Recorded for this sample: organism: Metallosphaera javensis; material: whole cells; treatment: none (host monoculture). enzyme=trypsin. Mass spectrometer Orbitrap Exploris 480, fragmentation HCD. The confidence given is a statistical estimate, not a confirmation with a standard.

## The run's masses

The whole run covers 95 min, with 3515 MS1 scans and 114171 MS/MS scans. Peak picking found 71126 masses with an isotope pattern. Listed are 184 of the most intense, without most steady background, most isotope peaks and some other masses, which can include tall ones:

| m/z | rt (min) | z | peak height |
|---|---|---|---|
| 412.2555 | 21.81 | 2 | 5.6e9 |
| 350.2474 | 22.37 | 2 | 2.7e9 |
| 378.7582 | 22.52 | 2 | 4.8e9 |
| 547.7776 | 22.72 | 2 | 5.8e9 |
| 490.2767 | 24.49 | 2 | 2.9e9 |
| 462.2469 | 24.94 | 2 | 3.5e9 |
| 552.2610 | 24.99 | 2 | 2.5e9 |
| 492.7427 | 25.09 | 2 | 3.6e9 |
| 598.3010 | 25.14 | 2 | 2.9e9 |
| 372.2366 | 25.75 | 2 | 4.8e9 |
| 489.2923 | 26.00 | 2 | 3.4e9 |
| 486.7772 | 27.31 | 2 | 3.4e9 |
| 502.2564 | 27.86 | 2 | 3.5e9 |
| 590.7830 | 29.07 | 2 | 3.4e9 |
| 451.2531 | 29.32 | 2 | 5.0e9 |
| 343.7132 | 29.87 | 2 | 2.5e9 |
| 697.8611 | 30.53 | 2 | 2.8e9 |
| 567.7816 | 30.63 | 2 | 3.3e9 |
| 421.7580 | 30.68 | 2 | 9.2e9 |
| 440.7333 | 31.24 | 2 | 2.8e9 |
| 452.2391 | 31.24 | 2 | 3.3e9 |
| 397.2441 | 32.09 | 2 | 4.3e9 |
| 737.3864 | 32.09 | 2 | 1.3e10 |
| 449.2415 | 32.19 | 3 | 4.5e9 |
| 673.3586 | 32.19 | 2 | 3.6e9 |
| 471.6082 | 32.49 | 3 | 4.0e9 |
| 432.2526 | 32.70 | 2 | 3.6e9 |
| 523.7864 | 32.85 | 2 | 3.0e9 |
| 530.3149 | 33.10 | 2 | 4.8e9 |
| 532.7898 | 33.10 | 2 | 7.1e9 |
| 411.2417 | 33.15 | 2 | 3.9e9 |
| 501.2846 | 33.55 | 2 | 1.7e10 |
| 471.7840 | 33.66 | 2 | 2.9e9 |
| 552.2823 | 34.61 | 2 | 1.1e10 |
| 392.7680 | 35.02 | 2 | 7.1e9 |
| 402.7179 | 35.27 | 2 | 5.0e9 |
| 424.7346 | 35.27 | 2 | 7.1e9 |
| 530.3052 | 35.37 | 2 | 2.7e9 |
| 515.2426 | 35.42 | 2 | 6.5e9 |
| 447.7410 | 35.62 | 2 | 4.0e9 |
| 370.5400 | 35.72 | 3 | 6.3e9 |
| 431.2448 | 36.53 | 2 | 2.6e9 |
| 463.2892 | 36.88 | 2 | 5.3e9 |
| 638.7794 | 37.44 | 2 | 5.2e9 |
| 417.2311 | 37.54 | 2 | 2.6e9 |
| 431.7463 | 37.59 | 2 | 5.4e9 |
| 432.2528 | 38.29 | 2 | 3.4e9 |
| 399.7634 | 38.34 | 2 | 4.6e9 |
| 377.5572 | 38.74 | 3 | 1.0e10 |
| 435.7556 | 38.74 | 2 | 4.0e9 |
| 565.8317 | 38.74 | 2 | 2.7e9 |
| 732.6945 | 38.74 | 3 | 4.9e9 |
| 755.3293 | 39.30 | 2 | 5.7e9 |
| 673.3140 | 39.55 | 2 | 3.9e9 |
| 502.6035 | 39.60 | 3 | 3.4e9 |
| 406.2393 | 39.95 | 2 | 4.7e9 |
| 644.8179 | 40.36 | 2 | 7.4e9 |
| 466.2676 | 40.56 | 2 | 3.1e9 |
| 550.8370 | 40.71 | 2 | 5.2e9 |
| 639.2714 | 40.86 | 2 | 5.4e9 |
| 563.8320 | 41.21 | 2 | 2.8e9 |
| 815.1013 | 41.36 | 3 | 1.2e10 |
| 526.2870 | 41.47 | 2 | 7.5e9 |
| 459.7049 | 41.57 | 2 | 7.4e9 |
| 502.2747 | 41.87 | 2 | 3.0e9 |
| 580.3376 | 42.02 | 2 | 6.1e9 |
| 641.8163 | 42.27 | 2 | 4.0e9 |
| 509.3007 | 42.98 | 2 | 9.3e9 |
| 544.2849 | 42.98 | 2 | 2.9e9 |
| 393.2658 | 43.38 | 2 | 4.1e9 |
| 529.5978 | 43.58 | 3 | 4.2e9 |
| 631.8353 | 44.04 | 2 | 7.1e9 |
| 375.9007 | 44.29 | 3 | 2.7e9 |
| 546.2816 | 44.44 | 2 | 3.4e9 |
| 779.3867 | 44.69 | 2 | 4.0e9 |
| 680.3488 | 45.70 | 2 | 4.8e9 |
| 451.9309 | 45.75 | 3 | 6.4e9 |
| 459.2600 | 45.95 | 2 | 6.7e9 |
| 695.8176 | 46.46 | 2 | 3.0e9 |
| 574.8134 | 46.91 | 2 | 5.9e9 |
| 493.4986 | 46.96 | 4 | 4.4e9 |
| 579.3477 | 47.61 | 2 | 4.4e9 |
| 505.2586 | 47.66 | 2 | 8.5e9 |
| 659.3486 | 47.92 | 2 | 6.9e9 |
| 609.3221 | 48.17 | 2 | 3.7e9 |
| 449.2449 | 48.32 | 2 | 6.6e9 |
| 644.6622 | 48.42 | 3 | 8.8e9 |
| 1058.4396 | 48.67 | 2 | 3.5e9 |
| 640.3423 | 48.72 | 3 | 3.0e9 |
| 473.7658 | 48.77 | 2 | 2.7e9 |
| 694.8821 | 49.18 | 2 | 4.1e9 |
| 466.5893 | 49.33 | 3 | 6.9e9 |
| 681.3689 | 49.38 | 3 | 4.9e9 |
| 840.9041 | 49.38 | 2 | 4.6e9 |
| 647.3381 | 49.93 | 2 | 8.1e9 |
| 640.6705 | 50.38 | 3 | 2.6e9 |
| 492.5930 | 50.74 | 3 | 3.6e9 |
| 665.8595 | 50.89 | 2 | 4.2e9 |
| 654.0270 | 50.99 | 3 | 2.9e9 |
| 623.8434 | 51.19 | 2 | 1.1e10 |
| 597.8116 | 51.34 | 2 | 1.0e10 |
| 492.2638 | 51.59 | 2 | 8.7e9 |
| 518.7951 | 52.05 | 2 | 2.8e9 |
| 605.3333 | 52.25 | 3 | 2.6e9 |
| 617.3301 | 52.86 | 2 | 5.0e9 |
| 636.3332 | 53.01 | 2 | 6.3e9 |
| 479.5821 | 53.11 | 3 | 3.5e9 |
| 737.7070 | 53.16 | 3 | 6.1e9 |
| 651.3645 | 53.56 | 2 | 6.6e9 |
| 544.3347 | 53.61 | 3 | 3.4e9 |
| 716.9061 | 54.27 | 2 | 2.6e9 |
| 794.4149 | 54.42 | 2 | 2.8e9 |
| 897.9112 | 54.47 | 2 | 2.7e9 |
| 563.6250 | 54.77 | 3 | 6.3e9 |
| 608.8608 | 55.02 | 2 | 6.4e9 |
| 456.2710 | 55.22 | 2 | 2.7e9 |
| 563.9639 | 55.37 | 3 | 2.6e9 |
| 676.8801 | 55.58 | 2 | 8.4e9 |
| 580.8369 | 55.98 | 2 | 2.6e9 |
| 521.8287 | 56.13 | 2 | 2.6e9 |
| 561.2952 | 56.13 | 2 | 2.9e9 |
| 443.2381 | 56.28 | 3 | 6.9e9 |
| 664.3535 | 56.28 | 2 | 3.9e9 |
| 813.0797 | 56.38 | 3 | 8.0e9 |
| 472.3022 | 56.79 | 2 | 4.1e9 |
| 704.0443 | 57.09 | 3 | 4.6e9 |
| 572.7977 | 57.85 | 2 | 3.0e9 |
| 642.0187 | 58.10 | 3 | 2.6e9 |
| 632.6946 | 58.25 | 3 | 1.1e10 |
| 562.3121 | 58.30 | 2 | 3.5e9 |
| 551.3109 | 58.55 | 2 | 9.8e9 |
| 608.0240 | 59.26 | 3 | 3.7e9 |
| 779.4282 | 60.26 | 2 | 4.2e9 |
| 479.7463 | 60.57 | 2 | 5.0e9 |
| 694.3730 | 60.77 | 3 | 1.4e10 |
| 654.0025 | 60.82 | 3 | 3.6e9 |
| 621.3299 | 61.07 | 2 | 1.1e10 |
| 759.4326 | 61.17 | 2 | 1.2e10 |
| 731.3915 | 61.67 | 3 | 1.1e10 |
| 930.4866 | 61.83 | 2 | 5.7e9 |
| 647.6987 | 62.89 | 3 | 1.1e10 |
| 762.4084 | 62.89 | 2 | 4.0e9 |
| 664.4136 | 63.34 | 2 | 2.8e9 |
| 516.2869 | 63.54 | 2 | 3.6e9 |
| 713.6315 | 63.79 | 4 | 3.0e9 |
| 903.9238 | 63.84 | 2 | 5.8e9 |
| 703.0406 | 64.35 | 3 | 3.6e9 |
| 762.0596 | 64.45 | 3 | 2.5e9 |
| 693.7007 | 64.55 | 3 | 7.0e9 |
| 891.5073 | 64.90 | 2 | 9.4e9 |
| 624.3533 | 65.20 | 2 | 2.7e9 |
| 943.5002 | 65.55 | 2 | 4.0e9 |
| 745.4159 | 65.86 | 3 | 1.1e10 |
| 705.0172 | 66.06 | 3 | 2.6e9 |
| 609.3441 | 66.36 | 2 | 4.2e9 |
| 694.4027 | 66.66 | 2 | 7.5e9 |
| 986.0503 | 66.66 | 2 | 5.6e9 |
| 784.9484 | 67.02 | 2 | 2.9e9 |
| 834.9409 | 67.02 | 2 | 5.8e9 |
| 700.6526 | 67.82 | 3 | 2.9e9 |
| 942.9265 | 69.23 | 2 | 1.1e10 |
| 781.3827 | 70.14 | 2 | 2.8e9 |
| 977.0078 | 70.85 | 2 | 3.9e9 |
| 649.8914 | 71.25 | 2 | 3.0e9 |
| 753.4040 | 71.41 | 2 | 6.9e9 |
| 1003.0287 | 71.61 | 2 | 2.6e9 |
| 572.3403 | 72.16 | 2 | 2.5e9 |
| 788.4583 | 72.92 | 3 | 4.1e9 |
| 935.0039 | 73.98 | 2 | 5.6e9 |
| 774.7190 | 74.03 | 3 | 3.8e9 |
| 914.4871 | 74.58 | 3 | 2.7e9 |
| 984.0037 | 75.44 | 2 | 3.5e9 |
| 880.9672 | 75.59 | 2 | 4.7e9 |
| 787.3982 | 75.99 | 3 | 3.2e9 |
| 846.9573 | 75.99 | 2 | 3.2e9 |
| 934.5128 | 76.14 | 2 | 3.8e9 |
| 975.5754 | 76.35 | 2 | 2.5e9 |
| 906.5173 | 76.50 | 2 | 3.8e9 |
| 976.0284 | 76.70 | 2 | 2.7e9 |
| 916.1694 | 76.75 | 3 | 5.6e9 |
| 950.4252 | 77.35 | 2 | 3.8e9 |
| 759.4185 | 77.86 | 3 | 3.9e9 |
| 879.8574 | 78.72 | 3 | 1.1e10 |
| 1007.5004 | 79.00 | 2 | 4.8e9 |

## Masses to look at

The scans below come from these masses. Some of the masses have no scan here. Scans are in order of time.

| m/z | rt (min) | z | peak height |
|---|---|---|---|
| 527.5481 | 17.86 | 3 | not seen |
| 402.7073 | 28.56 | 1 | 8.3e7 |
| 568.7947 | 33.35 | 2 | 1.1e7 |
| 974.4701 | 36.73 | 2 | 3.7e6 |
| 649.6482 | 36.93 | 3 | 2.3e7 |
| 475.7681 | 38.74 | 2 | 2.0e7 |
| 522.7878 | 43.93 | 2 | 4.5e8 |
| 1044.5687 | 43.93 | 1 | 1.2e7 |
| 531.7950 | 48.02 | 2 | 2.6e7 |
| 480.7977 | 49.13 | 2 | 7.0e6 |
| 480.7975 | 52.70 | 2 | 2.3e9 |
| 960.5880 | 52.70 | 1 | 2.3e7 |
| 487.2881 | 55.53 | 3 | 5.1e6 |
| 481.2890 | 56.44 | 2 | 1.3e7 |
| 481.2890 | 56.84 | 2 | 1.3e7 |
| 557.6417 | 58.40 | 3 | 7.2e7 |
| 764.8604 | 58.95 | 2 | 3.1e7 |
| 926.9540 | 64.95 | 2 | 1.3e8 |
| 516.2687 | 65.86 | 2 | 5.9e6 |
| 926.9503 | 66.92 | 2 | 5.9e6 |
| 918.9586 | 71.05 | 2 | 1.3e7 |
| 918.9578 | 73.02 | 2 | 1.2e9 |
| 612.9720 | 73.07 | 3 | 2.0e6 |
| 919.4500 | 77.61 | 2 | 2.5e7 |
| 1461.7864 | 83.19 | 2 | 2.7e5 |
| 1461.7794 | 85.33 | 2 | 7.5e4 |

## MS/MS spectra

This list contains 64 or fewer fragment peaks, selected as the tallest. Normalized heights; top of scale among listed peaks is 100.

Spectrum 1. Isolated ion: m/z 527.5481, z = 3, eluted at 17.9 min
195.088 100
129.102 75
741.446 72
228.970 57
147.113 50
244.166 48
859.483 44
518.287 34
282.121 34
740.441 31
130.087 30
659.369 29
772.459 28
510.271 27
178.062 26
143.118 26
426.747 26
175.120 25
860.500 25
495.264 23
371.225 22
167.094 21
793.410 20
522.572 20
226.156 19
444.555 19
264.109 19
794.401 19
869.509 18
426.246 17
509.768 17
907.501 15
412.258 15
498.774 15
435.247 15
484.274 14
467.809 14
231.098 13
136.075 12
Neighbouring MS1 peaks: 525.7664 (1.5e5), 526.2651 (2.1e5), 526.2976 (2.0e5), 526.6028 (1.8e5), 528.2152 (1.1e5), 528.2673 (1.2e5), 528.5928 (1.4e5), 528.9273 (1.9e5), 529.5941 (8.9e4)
Fragment ions: none made
Shortlist: none found

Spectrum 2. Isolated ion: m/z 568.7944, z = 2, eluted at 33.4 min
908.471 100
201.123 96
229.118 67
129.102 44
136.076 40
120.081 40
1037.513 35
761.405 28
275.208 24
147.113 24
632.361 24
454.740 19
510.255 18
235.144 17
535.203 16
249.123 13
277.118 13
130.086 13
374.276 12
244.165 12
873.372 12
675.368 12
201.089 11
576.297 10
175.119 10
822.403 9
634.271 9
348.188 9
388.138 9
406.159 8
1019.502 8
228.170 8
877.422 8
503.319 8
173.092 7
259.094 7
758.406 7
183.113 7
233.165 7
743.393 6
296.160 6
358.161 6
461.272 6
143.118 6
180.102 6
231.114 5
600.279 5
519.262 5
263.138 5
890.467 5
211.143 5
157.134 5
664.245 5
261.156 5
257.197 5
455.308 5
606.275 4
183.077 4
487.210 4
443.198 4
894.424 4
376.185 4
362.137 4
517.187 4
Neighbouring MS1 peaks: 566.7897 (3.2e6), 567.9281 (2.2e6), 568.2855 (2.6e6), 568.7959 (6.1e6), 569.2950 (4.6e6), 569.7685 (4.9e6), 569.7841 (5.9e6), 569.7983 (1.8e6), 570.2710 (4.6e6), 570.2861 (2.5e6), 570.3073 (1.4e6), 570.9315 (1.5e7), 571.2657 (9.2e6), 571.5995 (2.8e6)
Fragment ions: 120.081 = imm. F, 129.102 = y1-H2O, 130.086 = y1-NH3, 147.113 = y1, 201.123 = a2, 228.170 = internal VK, 229.118 = b2, 249.123 = internal EF-CO, 257.197 = y2-H2O, 259.094 = internal EE, 275.208 = y2, 277.118 = internal EF, 348.188 = a3, 358.161 = internal EEV, 374.276 = y3, 376.185 = b3, 388.138 = internal EEE, 406.159 = internal EFE, 454.740 = y7(2+), 503.319 = y4, 510.255 = y8-H2O(2+), 519.262 = y8(2+), 535.203 = internal EFEE, 606.275 = a5, 632.361 = y5, 634.271 = b5, 743.393 = y6-H2O, 761.405 = y6, 890.467 = y7-H2O, 908.471 = y7, 1019.502 = y8-H2O, 1037.513 = y8
Shortlist:
1) VEFEEEVKK	99%

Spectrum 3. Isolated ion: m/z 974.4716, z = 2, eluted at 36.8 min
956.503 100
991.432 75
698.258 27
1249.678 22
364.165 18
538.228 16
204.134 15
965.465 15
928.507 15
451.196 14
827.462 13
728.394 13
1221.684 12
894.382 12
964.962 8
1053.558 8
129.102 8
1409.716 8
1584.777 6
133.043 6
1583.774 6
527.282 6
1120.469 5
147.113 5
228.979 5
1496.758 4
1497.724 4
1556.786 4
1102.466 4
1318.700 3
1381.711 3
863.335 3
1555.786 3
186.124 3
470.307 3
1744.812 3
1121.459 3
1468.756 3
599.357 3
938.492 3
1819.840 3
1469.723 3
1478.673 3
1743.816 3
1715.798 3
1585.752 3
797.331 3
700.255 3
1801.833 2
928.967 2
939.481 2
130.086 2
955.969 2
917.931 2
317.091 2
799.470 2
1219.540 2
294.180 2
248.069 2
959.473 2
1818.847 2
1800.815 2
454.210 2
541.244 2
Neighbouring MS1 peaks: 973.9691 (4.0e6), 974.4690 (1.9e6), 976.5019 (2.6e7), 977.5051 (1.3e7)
Fragment ions: 129.102 = y1-H2O, 130.086 = y1-NH3, 133.043 = imm. C(cam), 147.113 = y1, 186.124 = y2-H2O, 204.134 = y2, 248.069 = internal C[Carbamidomethyl]S, 294.180 = internal PPV, 364.165 = y3, 451.196 = y4, 454.210 = internal PPVC[Carbamidomethyl], 470.307 = b4, 527.282 = b9(2+), 538.228 = y5, 541.244 = internal PPVC[Carbamidomethyl]S, 599.357 = b5, 698.258 = y6, 728.394 = b6, 797.331 = y7, 799.470 = a7, 827.462 = b7, 894.382 = y8, 928.507 = a8, 938.492 = b8-H2O, 939.481 = b8-NH3, 956.503 = b8, 964.962 = precursor-H2O(2+), 965.465 = precursor-NH3(2+), 991.432 = y9, 1053.558 = b9, 1102.466 = y10-H2O, 1120.469 = y10, 1219.540 = y11, 1221.684 = a11, 1249.678 = b11, 1381.711 = a12, 1409.716 = b12, 1555.786 = a14, 1556.786 = a14+i, 1583.774 = b14, 1584.777 = b14+i, 1715.798 = a15, 1743.816 = b15, 1744.812 = b15+i, 1800.815 = b16, 1801.833 = b16+i
Shortlist:
1) LSLREEVEPPVC[Carbamidomethyl]SSC[Carbamidomethyl]GK as its M+1 isotope	99%

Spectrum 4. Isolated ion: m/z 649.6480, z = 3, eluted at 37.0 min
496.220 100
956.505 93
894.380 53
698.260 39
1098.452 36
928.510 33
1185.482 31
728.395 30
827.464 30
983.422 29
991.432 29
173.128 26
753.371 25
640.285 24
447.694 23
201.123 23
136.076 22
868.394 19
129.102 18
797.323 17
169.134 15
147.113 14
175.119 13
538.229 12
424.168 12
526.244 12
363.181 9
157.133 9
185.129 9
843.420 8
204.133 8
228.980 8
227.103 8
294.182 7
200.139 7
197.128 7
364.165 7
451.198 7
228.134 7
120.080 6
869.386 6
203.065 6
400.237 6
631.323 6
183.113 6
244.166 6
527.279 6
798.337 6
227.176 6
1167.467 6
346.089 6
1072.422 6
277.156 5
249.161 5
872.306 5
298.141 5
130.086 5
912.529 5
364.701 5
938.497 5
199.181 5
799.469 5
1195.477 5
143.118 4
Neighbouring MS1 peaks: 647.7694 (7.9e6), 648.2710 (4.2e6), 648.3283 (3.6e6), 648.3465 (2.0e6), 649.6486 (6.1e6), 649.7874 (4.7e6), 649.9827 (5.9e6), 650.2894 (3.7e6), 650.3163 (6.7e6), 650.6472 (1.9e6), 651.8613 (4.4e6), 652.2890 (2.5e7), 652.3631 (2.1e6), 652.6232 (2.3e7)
Fragment ions: 129.102 = y1-H2O, 130.086 = y1-NH3, 147.113 = y1, 169.134 = internal PV-CO, 173.128 = a2, 183.113 = b2-H2O, 197.128 = internal PV, 201.123 = b2, 204.133 = y2, 227.103 = internal EP, 294.182 = internal PPV, 364.165 = y3, 364.701 = b6(2+), 447.694 = y8(2+), 451.198 = y4, 496.220 = y9(2+), 527.279 = b9(2+), 538.229 = y5, 698.260 = y6, 728.395 = b6, 797.323 = y7, 799.469 = a7, 827.464 = b7, 894.380 = y8, 928.510 = a8, 938.497 = b8-H2O, 956.505 = b8, 991.432 = y9
Shortlist:
1) LSLREEVEPPVC[Carbamidomethyl]SSC[Carbamidomethyl]GK	99%
Further peaks fit a co-eluting peptide: LSDDDINYGMR, charge 2, m/z 649.79; its peaks: 175.119 = y1, 363.181 = y3, 526.244 = y4, 640.285 = y5, 753.371 = y6, 868.394 = y7, 983.422 = y8, 1098.452 = y9, 1185.482 = y10

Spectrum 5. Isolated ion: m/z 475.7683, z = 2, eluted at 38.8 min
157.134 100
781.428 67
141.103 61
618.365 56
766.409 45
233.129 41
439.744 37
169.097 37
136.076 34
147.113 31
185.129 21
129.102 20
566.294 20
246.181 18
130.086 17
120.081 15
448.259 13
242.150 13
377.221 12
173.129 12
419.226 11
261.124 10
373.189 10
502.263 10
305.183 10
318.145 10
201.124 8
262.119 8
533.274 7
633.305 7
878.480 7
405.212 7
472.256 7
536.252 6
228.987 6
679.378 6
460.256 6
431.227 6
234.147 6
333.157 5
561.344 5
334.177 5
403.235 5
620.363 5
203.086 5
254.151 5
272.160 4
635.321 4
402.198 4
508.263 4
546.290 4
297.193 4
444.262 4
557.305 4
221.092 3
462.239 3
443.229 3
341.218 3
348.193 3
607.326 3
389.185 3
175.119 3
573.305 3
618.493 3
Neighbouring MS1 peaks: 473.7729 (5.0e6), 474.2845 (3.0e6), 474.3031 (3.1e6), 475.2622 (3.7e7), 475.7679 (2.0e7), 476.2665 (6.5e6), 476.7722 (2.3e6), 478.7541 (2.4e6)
Fragment ions: 120.081 = imm. F, 129.102 = y1-H2O, 130.086 = y1-NH3, 147.113 = y1, 157.134 = a2, 185.129 = b2, 234.147 = y2, 254.151 = b3-H2O, 272.160 = b3, 305.183 = y3, 333.157 = internal FNA, 348.193 = internal SLF, 402.198 = y4-NH3, 419.226 = y4, 462.239 = internal SLFN, 566.294 = y5, 679.378 = y6, 766.409 = y7
Shortlist:
1) AISLFNASK	99%
Further peaks fit a co-eluting peptide: APYGLAMVK, charge 2, m/z 475.26; its peaks: 169.097 = b2, 246.181 = y2, 377.221 = y3, 389.185 = b4, 448.259 = y4, 502.263 = b5, 561.344 = y5, 573.305 = b6, 618.365 = y6, 781.428 = y7, 878.480 = y8

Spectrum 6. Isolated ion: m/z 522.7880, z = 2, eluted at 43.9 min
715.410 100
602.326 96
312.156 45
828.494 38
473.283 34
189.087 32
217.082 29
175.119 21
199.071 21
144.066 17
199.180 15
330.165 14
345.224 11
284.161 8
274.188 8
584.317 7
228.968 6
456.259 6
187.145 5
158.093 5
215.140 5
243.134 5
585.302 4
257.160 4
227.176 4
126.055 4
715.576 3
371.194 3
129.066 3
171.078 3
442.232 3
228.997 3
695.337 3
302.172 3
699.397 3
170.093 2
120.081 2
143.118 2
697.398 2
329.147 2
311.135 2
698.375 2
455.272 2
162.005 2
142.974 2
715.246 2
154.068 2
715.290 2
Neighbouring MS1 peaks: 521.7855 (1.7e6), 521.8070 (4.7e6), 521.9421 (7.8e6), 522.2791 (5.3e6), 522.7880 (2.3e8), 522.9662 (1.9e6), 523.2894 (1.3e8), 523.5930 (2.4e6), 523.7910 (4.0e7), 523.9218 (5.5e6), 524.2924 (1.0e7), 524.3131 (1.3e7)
Fragment ions: 158.093 = y1-NH3, 175.119 = y1, 187.145 = internal TL-CO, 189.087 = a2, 199.071 = b2-H2O, 199.180 = internal LL-CO, 215.140 = internal TL, 217.082 = b2, 227.176 = internal LL, 243.134 = internal LE, 257.160 = y2-NH3, 274.188 = y2, 302.172 = a3, 311.135 = internal EQA-H2O, 312.156 = b3-H2O, 329.147 = internal EQA, 330.165 = b3, 345.224 = y3, 371.194 = internal LEQ, 442.232 = internal LEQA, 455.272 = y4-H2O, 456.259 = y4-NH3, 473.283 = y4, 584.317 = y5-H2O, 585.302 = y5-NH3, 602.326 = y5, 697.398 = y6-H2O, 715.410 = y6, 828.494 = y7
Shortlist:
1) DTLLEQAVR	99%

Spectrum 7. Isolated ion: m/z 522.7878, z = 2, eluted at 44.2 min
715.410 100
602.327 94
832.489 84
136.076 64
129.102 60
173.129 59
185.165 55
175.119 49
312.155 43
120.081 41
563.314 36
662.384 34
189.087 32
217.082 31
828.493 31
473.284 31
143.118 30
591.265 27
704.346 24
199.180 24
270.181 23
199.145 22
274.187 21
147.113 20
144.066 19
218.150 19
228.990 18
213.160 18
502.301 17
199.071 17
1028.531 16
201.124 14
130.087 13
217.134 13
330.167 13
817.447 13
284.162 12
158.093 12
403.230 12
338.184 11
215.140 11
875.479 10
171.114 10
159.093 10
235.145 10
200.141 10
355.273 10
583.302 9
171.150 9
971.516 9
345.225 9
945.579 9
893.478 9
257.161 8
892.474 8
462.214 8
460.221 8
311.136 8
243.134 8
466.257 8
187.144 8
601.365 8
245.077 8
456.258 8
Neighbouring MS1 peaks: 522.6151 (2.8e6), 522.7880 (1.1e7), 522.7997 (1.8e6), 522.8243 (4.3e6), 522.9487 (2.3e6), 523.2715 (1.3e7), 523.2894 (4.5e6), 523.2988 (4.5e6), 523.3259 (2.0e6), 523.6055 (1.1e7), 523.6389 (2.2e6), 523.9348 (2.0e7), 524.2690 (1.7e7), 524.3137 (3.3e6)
The same precursor as scan 6 and at about the same time. The peaks in common include that scan's b3, y1, y2, y3, y4, y5, y6 and y7.
Fragment ions: 158.093 = y1-NH3, 175.119 = y1, 189.087 = a2, 199.071 = b2-H2O, 217.082 = b2, 257.161 = y2-NH3, 274.187 = y2, 312.155 = b3-H2O, 330.167 = b3, 345.225 = y3, 456.258 = y4-NH3, 473.284 = y4, 602.327 = y5, 715.410 = y6, 828.493 = y7
Shortlist:
1) DTLLEQAVR	99%
Further peaks fit a co-eluting peptide: VLGLVTSVTR, charge 2, m/z 522.82; its peaks: 213.160 = b2, 270.181 = b3, 563.314 = y5, 662.384 = y6, 832.489 = y8, 945.579 = y9

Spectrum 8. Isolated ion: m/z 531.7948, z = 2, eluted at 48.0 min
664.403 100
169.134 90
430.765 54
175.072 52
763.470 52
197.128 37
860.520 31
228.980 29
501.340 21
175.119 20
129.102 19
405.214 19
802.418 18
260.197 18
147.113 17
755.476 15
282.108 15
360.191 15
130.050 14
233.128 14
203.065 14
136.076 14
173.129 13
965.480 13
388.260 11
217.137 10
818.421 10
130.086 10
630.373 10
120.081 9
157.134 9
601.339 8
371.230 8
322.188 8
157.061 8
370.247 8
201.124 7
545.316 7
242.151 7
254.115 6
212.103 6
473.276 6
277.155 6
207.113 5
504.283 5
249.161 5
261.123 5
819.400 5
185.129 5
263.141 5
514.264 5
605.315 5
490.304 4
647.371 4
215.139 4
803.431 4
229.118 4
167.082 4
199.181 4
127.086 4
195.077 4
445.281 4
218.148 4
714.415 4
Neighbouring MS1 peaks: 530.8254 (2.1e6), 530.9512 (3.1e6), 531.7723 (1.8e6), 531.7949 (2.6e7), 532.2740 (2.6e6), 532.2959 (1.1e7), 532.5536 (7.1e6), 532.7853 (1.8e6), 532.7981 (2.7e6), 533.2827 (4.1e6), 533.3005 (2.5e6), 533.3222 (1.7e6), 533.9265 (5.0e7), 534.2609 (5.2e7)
Fragment ions: 129.102 = y1-H2O, 130.086 = y1-NH3, 136.076 = imm. Y, 147.113 = y1, 169.134 = internal PV-CO, 175.072 = a2, 197.128 = internal PV, 203.065 = b2, 242.151 = internal LQ, 249.161 = internal YL-CO, 260.197 = y2, 263.141 = internal VY, 277.155 = internal YL, 282.108 = b3-H2O, 360.191 = internal PVY, 370.247 = y3-H2O, 371.230 = y3-NH3, 405.214 = internal YLQ, 430.765 = y7(2+), 473.276 = internal PVYL, 501.340 = y4, 504.283 = internal VYLQ, 647.371 = y5-NH3, 664.403 = y5, 714.415 = internal PVYLQL, 763.470 = y6, 860.520 = y7
Shortlist:
1) DSPVYLQLK	99%

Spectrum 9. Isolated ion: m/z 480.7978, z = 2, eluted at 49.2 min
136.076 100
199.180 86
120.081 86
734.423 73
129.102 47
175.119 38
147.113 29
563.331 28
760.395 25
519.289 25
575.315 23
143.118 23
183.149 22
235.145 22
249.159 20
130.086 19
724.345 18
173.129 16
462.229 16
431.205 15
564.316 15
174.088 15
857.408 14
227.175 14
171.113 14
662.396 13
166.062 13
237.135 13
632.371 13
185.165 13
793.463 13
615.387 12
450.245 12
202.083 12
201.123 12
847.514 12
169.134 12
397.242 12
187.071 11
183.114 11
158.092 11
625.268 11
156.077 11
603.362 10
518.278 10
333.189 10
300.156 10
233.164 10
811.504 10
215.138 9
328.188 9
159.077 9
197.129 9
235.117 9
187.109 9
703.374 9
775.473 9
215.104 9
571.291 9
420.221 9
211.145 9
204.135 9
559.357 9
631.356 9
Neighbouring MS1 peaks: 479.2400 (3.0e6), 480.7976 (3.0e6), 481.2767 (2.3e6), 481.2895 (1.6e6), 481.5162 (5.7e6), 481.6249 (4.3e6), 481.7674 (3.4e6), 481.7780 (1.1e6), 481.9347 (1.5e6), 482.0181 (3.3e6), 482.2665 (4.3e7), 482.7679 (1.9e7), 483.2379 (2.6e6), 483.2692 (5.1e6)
Fragment ions: 120.081 = imm. F, 129.102 = y1-H2O, 130.086 = y1-NH3, 147.113 = y1, 199.180 = a2, 227.175 = b2, 564.316 = y5, 734.423 = y7, 847.514 = y8
Shortlist:
1) LIGLGFNVK	99%

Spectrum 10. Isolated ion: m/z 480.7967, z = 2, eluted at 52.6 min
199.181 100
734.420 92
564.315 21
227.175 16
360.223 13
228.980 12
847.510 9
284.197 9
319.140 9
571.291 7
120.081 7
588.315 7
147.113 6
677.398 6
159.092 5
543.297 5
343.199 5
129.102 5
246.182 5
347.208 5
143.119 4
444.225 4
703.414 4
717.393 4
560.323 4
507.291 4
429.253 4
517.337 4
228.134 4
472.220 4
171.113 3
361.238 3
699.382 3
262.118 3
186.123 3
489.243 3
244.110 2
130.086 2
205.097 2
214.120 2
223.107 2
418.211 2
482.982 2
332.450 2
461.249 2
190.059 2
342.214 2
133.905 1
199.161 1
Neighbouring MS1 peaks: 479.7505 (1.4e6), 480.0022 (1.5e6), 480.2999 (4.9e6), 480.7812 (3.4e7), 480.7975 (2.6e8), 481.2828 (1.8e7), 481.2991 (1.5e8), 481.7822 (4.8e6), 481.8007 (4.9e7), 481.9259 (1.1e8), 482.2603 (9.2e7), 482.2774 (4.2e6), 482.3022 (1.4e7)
Same precursor as scan 9, but 3 min later. The peaks in common include that scan's b2, y1, y5, y7 and y8.
Fragment ions: 120.081 = imm. F, 129.102 = y1-H2O, 130.086 = y1-NH3, 143.119 = internal IG-CO, 147.113 = y1, 171.113 = internal IG, 186.123 = internal NV-CO, 199.181 = a2, 205.097 = internal GF, 214.120 = internal NV, 227.175 = b2, 228.134 = internal GLG, 246.182 = y2, 262.118 = internal FN, 284.197 = b3, 319.140 = internal GFN, 342.214 = y3-H2O, 343.199 = y3-NH3, 360.223 = y3, 418.211 = internal GFNV, 507.291 = y4, 564.315 = y5, 677.398 = y6, 717.393 = y7-NH3, 734.420 = y7, 847.510 = y8
Shortlist:
1) LIGLGFNVK	99%

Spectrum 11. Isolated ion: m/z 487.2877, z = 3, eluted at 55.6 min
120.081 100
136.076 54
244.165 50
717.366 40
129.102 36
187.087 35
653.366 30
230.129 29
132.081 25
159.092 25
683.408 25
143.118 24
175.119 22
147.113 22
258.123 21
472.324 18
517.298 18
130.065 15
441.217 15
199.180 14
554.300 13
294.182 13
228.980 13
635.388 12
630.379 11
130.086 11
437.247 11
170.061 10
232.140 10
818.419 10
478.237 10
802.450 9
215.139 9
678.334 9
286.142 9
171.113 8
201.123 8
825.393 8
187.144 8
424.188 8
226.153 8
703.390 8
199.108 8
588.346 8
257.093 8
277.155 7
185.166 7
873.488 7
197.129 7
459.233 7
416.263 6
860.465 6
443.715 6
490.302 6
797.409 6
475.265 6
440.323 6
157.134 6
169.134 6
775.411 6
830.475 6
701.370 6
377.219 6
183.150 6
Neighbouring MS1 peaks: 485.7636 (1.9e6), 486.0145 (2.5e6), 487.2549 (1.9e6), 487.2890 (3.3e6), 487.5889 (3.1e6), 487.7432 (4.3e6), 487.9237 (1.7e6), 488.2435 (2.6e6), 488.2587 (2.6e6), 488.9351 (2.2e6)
Fragment ions: 120.081 = imm. F, 129.102 = y1-H2O, 130.086 = y1-NH3, 147.113 = y1, 226.153 = y2-H2O, 244.165 = y2, 440.323 = b4, 517.298 = y5, 630.379 = y6, 683.408 = b6, 830.475 = b7
Shortlist:
1) IK[Methyl]AIQDFLSSVPK	80%
2) something else	20%

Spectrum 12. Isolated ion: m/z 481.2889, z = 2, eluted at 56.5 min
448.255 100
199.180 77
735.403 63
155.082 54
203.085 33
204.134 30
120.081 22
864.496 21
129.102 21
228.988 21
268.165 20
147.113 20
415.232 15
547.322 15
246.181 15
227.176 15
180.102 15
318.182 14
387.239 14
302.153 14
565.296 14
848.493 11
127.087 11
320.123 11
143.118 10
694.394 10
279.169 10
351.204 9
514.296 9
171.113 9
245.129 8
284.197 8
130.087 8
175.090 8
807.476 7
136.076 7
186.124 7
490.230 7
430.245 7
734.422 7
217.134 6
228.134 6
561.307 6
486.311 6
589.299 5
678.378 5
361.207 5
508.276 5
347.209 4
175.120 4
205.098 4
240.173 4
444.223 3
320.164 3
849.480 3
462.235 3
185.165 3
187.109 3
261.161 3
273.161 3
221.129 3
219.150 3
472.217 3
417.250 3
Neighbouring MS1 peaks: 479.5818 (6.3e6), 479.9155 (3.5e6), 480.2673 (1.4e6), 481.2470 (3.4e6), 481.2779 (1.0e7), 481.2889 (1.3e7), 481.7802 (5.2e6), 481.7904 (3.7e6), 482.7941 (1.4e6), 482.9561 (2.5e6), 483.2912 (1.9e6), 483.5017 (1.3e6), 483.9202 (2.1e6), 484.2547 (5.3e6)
Compared with scan 9, this peptide measures about 0.98 Da heavier. Recurring here: scan 9's b2 and y1. Shifted by that mass: that scan's y5 to 565.296, y7 to 735.403, y8 to 848.493.
Fragment ions: 120.081 = imm. F, 129.102 = y1-H2O, 130.087 = y1-NH3, 147.113 = y1, 199.180 = a2, 227.176 = b2, 228.134 = internal GLG, 246.181 = y2, 284.197 = b3, 318.182 = internal LGF, 320.123 = internal GFN[Deamidated], 361.207 = y3, 508.276 = y4, 565.296 = y5, 678.378 = y6, 735.403 = y7, 848.493 = y8
Shortlist:
1) LIGLGFN[Deamidated]VK	99%

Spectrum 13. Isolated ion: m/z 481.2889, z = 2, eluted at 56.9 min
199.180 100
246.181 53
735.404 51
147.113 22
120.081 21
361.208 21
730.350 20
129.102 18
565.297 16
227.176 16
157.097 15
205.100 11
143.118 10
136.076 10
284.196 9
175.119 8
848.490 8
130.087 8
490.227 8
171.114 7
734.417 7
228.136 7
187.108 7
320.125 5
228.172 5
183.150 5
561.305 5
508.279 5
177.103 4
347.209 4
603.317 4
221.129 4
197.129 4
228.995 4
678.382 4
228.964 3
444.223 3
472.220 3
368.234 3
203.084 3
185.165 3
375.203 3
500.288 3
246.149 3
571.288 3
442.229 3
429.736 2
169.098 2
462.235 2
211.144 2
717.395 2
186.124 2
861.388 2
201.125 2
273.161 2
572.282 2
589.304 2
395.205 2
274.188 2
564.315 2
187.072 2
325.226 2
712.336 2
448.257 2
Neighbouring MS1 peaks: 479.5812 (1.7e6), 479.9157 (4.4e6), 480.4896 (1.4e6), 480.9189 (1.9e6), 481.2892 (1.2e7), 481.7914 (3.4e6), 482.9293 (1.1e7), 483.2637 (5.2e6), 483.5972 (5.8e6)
Same precursor as scan 12 and at about the same time. Recurring here: scan 12's y1, y2, y3, y4, y5, y6, y7 and y8.
Fragment ions: 120.081 = imm. F, 129.102 = y1-H2O, 130.087 = y1-NH3, 143.118 = internal IG-CO, 147.113 = y1, 171.114 = internal IG, 199.180 = a2, 227.176 = b2, 228.136 = internal GLG, 228.172 = y2-H2O, 246.181 = y2, 284.196 = b3, 320.125 = internal GFN[Deamidated], 361.208 = y3, 375.203 = internal GLGF, 508.279 = y4, 565.297 = y5, 678.382 = y6, 735.404 = y7, 848.490 = y8
Shortlist:
1) LIGLGFN[Deamidated]VK	99%

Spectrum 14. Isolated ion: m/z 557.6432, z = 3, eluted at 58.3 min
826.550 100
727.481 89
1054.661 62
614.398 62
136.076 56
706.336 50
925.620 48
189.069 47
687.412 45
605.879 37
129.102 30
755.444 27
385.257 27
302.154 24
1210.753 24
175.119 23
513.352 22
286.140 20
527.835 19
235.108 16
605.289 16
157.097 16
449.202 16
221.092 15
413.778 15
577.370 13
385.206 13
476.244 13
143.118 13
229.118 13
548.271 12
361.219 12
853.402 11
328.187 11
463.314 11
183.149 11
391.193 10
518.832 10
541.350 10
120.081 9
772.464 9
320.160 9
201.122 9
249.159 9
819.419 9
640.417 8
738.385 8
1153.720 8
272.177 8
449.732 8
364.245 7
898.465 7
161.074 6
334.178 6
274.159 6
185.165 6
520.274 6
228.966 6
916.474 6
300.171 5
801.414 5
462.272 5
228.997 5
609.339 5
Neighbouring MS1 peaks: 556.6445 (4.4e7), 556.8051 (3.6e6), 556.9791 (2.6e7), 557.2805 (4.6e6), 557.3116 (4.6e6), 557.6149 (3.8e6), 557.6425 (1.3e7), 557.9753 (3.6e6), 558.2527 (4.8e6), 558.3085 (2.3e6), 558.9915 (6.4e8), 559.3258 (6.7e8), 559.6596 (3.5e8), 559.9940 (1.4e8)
Fragment ions: 175.119 = y1, 361.219 = y3, 449.732 = y8-H2O(2+), 476.244 = y4, 513.352 = a4, 541.350 = b4, 605.289 = y5, 640.417 = b5, 706.336 = y6, 755.444 = b6, 801.414 = y7-H2O, 819.419 = y7, 898.465 = y8-H2O, 916.474 = y8
Shortlist:
1) KWILVDPLTEDSVR	99%

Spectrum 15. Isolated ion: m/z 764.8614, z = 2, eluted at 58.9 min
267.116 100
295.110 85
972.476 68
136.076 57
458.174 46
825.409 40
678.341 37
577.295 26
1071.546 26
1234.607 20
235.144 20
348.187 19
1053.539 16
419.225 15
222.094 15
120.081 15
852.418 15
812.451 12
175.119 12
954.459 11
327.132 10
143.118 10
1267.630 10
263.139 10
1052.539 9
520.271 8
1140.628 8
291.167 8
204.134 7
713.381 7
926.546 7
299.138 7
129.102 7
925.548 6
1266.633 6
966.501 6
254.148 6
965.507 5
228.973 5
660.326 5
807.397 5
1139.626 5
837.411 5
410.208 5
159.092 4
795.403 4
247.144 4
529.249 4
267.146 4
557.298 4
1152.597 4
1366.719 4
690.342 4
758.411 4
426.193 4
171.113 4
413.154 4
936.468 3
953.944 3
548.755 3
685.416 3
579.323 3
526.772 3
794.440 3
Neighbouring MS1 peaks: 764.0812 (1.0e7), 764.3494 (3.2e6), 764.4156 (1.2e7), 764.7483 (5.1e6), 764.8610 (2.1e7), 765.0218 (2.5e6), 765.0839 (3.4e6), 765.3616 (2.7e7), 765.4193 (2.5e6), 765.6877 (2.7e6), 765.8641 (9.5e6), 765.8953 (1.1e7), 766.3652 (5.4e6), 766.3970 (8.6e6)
Fragment ions: 120.081 = imm. F, 129.102 = y1-H2O, 136.076 = imm. Y, 204.134 = y2, 235.144 = internal YV-CO, 247.144 = internal VF, 263.139 = internal YV, 267.116 = a2, 291.167 = y3, 295.110 = b2, 299.138 = internal YY-CO, 327.132 = internal YY, 348.187 = y4, 410.208 = internal YVF, 419.225 = y5, 458.174 = b3, 520.271 = y6, 577.295 = y7, 660.326 = y8-H2O, 678.341 = y8, 807.397 = y9-H2O, 825.409 = y9, 954.459 = y10-H2O, 972.476 = y10, 1053.539 = y11-H2O, 1071.546 = y11, 1234.607 = y12
Shortlist:
1) MYYVFFTGTAGSGK	99%

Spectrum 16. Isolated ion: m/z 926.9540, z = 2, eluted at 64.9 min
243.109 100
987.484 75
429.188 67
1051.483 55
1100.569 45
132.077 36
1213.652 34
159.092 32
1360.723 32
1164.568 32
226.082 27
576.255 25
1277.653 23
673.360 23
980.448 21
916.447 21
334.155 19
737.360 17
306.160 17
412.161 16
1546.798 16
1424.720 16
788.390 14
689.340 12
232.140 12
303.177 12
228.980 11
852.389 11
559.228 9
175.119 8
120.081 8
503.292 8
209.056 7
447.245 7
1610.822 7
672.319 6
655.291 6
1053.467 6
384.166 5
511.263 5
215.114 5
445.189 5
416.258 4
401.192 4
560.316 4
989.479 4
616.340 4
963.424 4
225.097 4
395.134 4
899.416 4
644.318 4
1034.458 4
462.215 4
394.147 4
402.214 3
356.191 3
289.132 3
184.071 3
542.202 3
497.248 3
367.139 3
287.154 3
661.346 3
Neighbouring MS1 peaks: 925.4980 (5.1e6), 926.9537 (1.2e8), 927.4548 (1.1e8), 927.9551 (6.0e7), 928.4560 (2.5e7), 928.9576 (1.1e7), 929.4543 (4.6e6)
Fragment ions: 120.081 = imm. F, 159.092 = imm. W, 175.119 = y1, 215.114 = a2, 225.097 = b2-H2O, 226.082 = b2-NH3, 232.140 = y2, 243.109 = b2, 303.177 = y3, 306.160 = internal WF-CO, 334.155 = internal WF, 401.192 = a3, 412.161 = b3-NH3, 416.258 = y4, 429.188 = b3, 462.215 = internal QWF, 503.292 = y5, 559.228 = b4-NH3, 576.255 = b4, 661.346 = a5, 672.319 = b5-NH3, 673.360 = y7-CH4SO, 689.340 = b5, 737.360 = y7, 788.390 = y8-CH4SO, 852.389 = y8, 916.447 = y9-CH4SO, 963.424 = y9-NH3, 980.448 = y9, 987.484 = y10-CH4SO, 1034.458 = y10-NH3, 1051.483 = y10, 1100.569 = y11-CH4SO, 1164.568 = y11, 1213.652 = y12-CH4SO, 1277.653 = y12, 1360.723 = y13-CH4SO, 1424.720 = y13, 1546.798 = y14-CH4SO
Shortlist:
1) NQWFLIAQDSM[Oxidation]SLAGR	99%

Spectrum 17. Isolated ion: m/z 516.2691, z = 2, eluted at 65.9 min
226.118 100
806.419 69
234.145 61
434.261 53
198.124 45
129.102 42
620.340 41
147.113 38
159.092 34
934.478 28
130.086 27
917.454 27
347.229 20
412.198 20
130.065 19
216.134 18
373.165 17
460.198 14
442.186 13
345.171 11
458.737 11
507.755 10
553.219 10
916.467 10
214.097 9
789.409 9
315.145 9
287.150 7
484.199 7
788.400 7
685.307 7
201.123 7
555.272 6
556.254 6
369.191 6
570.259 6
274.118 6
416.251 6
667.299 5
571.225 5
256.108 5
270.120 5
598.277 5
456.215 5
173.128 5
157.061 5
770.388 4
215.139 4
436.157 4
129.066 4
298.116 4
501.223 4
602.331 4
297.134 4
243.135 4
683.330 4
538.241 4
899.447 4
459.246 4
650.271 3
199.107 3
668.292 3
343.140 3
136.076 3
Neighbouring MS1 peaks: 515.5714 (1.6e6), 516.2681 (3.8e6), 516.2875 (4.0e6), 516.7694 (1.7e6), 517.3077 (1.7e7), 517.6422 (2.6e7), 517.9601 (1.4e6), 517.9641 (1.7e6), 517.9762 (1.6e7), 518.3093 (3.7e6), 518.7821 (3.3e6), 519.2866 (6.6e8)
Fragment ions: 129.102 = y1-H2O, 130.086 = y1-NH3, 147.113 = y1, 159.092 = imm. W, 173.128 = internal SL-CO, 198.124 = a2, 201.123 = internal SL, 216.134 = y2-H2O, 226.118 = b2, 234.145 = y2, 256.108 = internal WS-H2O, 274.118 = internal WS, 287.150 = internal QW-CO, 315.145 = internal QW, 345.171 = internal WW-CO, 347.229 = y3, 373.165 = internal WW, 412.198 = b3, 416.251 = y4-H2O, 434.261 = y4, 442.186 = internal WWS-H2O, 458.737 = y7-H2O(2+), 460.198 = internal WWS, 501.223 = internal QWW, 507.755 = precursor-NH3(2+), 598.277 = b4, 602.331 = y5-H2O, 620.340 = y5, 667.299 = b5-H2O, 685.307 = b5, 806.419 = y6, 916.467 = y7-H2O, 917.454 = y7-NH3, 934.478 = y7
Shortlist:
1) PQWWSLSK	99%

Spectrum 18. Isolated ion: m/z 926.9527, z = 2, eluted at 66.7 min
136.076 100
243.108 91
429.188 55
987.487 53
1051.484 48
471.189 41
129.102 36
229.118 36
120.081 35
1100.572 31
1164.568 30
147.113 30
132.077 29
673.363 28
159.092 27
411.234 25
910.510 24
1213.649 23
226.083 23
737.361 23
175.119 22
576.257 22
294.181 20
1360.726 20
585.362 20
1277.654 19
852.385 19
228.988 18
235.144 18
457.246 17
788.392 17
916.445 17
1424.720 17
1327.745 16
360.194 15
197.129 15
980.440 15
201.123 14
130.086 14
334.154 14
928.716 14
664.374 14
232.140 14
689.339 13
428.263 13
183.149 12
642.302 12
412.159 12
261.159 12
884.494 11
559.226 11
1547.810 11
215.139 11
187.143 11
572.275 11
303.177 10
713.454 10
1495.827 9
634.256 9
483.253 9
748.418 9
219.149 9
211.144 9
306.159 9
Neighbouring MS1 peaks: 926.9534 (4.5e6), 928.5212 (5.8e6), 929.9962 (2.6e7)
Same precursor as scan 16, but 2 min later. Recurring here: that scan's y3, y7, y8, y9, y10, y11, y12 and y13.
Fragment ions: 120.081 = imm. F, 159.092 = imm. W, 175.119 = y1, 226.083 = b2-NH3, 232.140 = y2, 243.108 = b2, 303.177 = y3, 412.159 = b3-NH3, 429.188 = b3, 559.226 = b4-NH3, 576.257 = b4, 673.363 = y7-CH4SO, 689.339 = b5, 737.361 = y7, 788.392 = y8-CH4SO, 852.385 = y8, 916.445 = y9-CH4SO, 980.440 = y9, 987.487 = y10-CH4SO, 1051.484 = y10, 1100.572 = y11-CH4SO, 1164.568 = y11, 1213.649 = y12-CH4SO, 1277.654 = y12, 1360.726 = y13-CH4SO, 1424.720 = y13
Shortlist:
1) NQWFLIAQDSM[Oxidation]SLAGR	99%

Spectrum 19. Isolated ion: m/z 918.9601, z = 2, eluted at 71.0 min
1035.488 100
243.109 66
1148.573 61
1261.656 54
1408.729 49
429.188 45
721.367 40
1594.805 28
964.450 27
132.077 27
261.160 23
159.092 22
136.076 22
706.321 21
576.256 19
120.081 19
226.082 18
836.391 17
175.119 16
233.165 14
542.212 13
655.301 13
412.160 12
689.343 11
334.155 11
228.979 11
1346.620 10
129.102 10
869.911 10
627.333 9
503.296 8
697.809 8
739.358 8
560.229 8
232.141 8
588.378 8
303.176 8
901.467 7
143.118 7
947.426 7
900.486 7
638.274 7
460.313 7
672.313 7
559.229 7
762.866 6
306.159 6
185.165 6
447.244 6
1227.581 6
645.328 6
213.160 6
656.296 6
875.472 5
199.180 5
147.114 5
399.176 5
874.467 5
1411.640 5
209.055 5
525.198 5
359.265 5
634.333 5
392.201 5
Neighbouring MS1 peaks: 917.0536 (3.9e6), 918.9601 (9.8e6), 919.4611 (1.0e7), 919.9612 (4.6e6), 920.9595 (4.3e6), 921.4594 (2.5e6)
Against scan 18, this peptide measures about 15.99 Da lighter. Shared peaks include scan 18's b2, b3, b4, b5, y1, y2 and y3. Shifted by that mass: that scan's y7 to 721.367, y8 to 836.391, y9 to 964.450, y10 to 1035.488, y11 to 1148.573.
Fragment ions: 120.081 = imm. F, 159.092 = imm. W, 175.119 = y1, 226.082 = b2-NH3, 232.141 = y2, 233.165 = internal FL-CO, 243.109 = b2, 261.160 = internal FL, 303.176 = y3, 306.159 = internal WF-CO, 334.155 = internal WF, 412.160 = b3-NH3, 429.188 = b3, 503.296 = y5, 559.229 = b4-NH3, 576.256 = b4, 634.333 = y6, 672.313 = b5-NH3, 689.343 = b5, 721.367 = y7, 836.391 = y8, 947.426 = y9-NH3, 964.450 = y9, 1035.488 = y10, 1148.573 = y11, 1261.656 = y12, 1408.729 = y13, 1594.805 = y14
Shortlist:
1) NQWFLIAQDSMSLAGR	99%

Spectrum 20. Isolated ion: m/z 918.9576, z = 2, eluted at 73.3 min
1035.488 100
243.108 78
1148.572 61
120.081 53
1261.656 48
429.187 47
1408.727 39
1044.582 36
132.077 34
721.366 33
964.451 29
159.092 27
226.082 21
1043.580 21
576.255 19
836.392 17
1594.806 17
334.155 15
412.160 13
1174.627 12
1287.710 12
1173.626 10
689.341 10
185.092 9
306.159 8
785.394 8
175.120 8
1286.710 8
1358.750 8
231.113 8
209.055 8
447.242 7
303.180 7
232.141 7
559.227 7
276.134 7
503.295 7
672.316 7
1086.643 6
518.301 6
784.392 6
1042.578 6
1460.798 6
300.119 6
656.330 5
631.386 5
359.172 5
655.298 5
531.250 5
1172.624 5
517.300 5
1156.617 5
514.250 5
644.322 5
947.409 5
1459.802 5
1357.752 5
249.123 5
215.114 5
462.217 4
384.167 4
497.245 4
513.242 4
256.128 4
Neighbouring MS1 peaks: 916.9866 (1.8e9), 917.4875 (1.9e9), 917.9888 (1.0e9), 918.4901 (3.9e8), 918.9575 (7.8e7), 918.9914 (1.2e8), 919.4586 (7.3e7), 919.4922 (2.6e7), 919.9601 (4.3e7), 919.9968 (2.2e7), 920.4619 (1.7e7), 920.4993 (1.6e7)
The same precursor as scan 19, but 2 min later. The peaks in common include scan 19's y7, y8, y9, y10, y11, y12, y13 and y14.
Fragment ions: 120.081 = imm. F, 159.092 = imm. W, 175.120 = y1, 215.114 = a2, 226.082 = b2-NH3, 232.141 = y2, 243.108 = b2, 303.180 = y3, 306.159 = internal WF-CO, 334.155 = internal WF, 412.160 = b3-NH3, 429.187 = b3, 447.242 = internal WFL, 503.295 = y5, 559.227 = b4-NH3, 576.255 = b4, 672.316 = b5-NH3, 689.341 = b5, 721.366 = y7, 785.394 = b6-NH3, 836.392 = y8, 964.451 = y9, 1035.488 = y10, 1148.572 = y11, 1261.656 = y12, 1408.727 = y13, 1594.806 = y14
Shortlist:
1) NQWFLIAQDSMSLAGR	99%

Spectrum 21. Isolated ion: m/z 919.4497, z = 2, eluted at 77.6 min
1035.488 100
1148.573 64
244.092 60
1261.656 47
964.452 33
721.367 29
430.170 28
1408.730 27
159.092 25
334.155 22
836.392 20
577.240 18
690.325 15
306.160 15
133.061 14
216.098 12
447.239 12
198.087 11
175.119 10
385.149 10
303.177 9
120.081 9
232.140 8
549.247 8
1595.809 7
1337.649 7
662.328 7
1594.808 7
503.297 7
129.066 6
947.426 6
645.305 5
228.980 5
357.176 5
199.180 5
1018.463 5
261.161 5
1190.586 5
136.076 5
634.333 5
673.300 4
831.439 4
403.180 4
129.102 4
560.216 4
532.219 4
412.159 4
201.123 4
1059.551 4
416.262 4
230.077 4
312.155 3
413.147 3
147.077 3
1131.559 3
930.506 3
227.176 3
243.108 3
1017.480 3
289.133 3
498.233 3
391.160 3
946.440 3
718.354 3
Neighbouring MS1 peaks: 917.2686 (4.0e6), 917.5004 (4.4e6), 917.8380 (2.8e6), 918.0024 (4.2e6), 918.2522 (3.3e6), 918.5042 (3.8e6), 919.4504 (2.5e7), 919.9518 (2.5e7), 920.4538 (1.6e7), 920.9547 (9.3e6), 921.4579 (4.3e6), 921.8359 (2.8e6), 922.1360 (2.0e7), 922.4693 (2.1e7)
Relative to scan 19, the neutral mass is about 0.98 Da heavier. Recurring here: that scan's y7, y8, y9, y10, y11, y12, y13 and y14. Moved by the same mass: that scan's b2 to 244.092, b3 to 430.170, b4 to 577.240, b5 to 690.325.
Fragment ions: 120.081 = imm. F, 129.066 = internal AG, 159.092 = imm. W, 175.119 = y1, 199.180 = internal LI-CO, 201.123 = internal SL, 216.098 = a2, 227.176 = internal LI, 232.140 = y2, 244.092 = b2, 261.161 = internal FL, 303.177 = y3, 306.160 = internal WF-CO, 334.155 = internal WF, 412.159 = b3-H2O, 413.147 = b3-NH3, 416.262 = y4, 430.170 = b3, 447.239 = internal WFL, 503.297 = y5, 549.247 = a4, 560.216 = b4-NH3, 577.240 = b4, 634.333 = y6, 662.328 = a5, 673.300 = b5-NH3, 690.325 = b5, 721.367 = y7, 836.392 = y8, 946.440 = y9-H2O, 947.426 = y9-NH3, 964.452 = y9, 1017.480 = y10-H2O, 1018.463 = y10-NH3, 1035.488 = y10, 1148.573 = y11, 1261.656 = y12, 1408.730 = y13, 1594.808 = y14, 1595.809 = y14+i
Shortlist:
1) NQ[Deamidated]WFLIAQDSMSLAGR	75%
2) N[Deamidated]QWFLIAQDSMSLAGR	20%
The doubt is over which residue is modified.

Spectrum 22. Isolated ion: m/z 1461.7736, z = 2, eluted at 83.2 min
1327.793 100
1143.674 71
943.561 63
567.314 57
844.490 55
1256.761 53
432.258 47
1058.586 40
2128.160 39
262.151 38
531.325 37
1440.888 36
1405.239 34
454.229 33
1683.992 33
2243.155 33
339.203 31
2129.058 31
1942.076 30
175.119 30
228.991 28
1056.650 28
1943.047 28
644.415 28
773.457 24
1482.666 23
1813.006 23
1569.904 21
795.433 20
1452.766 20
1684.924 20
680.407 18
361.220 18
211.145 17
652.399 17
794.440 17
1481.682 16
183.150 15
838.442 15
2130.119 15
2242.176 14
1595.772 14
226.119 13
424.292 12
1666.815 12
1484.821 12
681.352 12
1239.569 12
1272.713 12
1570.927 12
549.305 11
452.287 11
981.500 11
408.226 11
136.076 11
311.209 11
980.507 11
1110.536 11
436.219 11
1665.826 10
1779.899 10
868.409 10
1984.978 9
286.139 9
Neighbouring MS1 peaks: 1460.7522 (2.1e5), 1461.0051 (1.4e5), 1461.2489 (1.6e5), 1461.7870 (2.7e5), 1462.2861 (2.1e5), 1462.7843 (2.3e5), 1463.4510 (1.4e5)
Fragment ions: none made
Shortlist: unidentified

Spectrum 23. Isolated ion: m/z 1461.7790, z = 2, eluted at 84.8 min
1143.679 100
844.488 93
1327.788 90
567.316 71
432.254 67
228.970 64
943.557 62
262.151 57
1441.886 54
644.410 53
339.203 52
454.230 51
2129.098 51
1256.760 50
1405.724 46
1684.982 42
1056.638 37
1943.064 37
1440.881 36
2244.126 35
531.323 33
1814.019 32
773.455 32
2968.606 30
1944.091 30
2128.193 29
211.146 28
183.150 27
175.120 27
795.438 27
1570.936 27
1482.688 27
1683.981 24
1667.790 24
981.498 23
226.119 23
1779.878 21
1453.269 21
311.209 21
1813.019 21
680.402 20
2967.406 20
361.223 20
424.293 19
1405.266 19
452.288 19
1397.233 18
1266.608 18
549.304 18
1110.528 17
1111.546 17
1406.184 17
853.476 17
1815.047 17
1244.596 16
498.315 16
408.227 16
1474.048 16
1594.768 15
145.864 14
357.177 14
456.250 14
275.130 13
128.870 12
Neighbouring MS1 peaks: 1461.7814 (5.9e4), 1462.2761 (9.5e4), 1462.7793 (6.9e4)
Fragment ions: none made
Shortlist: unidentified

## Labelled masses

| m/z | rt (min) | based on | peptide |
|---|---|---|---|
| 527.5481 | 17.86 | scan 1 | unassigned |
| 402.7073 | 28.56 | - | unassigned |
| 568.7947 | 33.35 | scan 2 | VEFEEEVKK |
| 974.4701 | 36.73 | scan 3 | LSLREEVEPPVC[Carbamidomethyl]SSC[Carbamidomethyl]GK as its M+1 isotope |
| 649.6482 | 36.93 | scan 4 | LSLREEVEPPVC[Carbamidomethyl]SSC[Carbamidomethyl]GK |
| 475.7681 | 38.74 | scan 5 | AISLFNASK |
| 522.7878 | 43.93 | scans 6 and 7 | DTLLEQAVR |
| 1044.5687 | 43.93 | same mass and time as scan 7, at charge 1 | DTLLEQAVR |
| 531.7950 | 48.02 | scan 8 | DSPVYLQLK |
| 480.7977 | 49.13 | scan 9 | LIGLGFNVK |
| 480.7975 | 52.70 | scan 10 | LIGLGFNVK |
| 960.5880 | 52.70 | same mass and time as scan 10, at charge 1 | LIGLGFNVK |
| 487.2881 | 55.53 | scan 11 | IK[Methyl]AIQDFLSSVPK (uncertain) |
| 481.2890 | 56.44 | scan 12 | LIGLGFN[Deamidated]VK |
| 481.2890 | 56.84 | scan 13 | LIGLGFN[Deamidated]VK |
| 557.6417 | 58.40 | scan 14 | KWILVDPLTEDSVR |
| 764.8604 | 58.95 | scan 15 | MYYVFFTGTAGSGK |
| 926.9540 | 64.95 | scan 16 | NQWFLIAQDSM[Oxidation]SLAGR |
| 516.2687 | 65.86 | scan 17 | PQWWSLSK |
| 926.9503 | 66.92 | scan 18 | NQWFLIAQDSM[Oxidation]SLAGR |
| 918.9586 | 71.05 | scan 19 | NQWFLIAQDSMSLAGR |
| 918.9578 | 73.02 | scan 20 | NQWFLIAQDSMSLAGR |
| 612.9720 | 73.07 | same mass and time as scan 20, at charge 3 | NQWFLIAQDSMSLAGR |
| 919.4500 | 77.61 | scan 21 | NQ[Deamidated]WFLIAQDSMSLAGR (site uncertain) |
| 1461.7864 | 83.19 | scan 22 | unassigned |
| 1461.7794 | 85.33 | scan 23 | unassigned |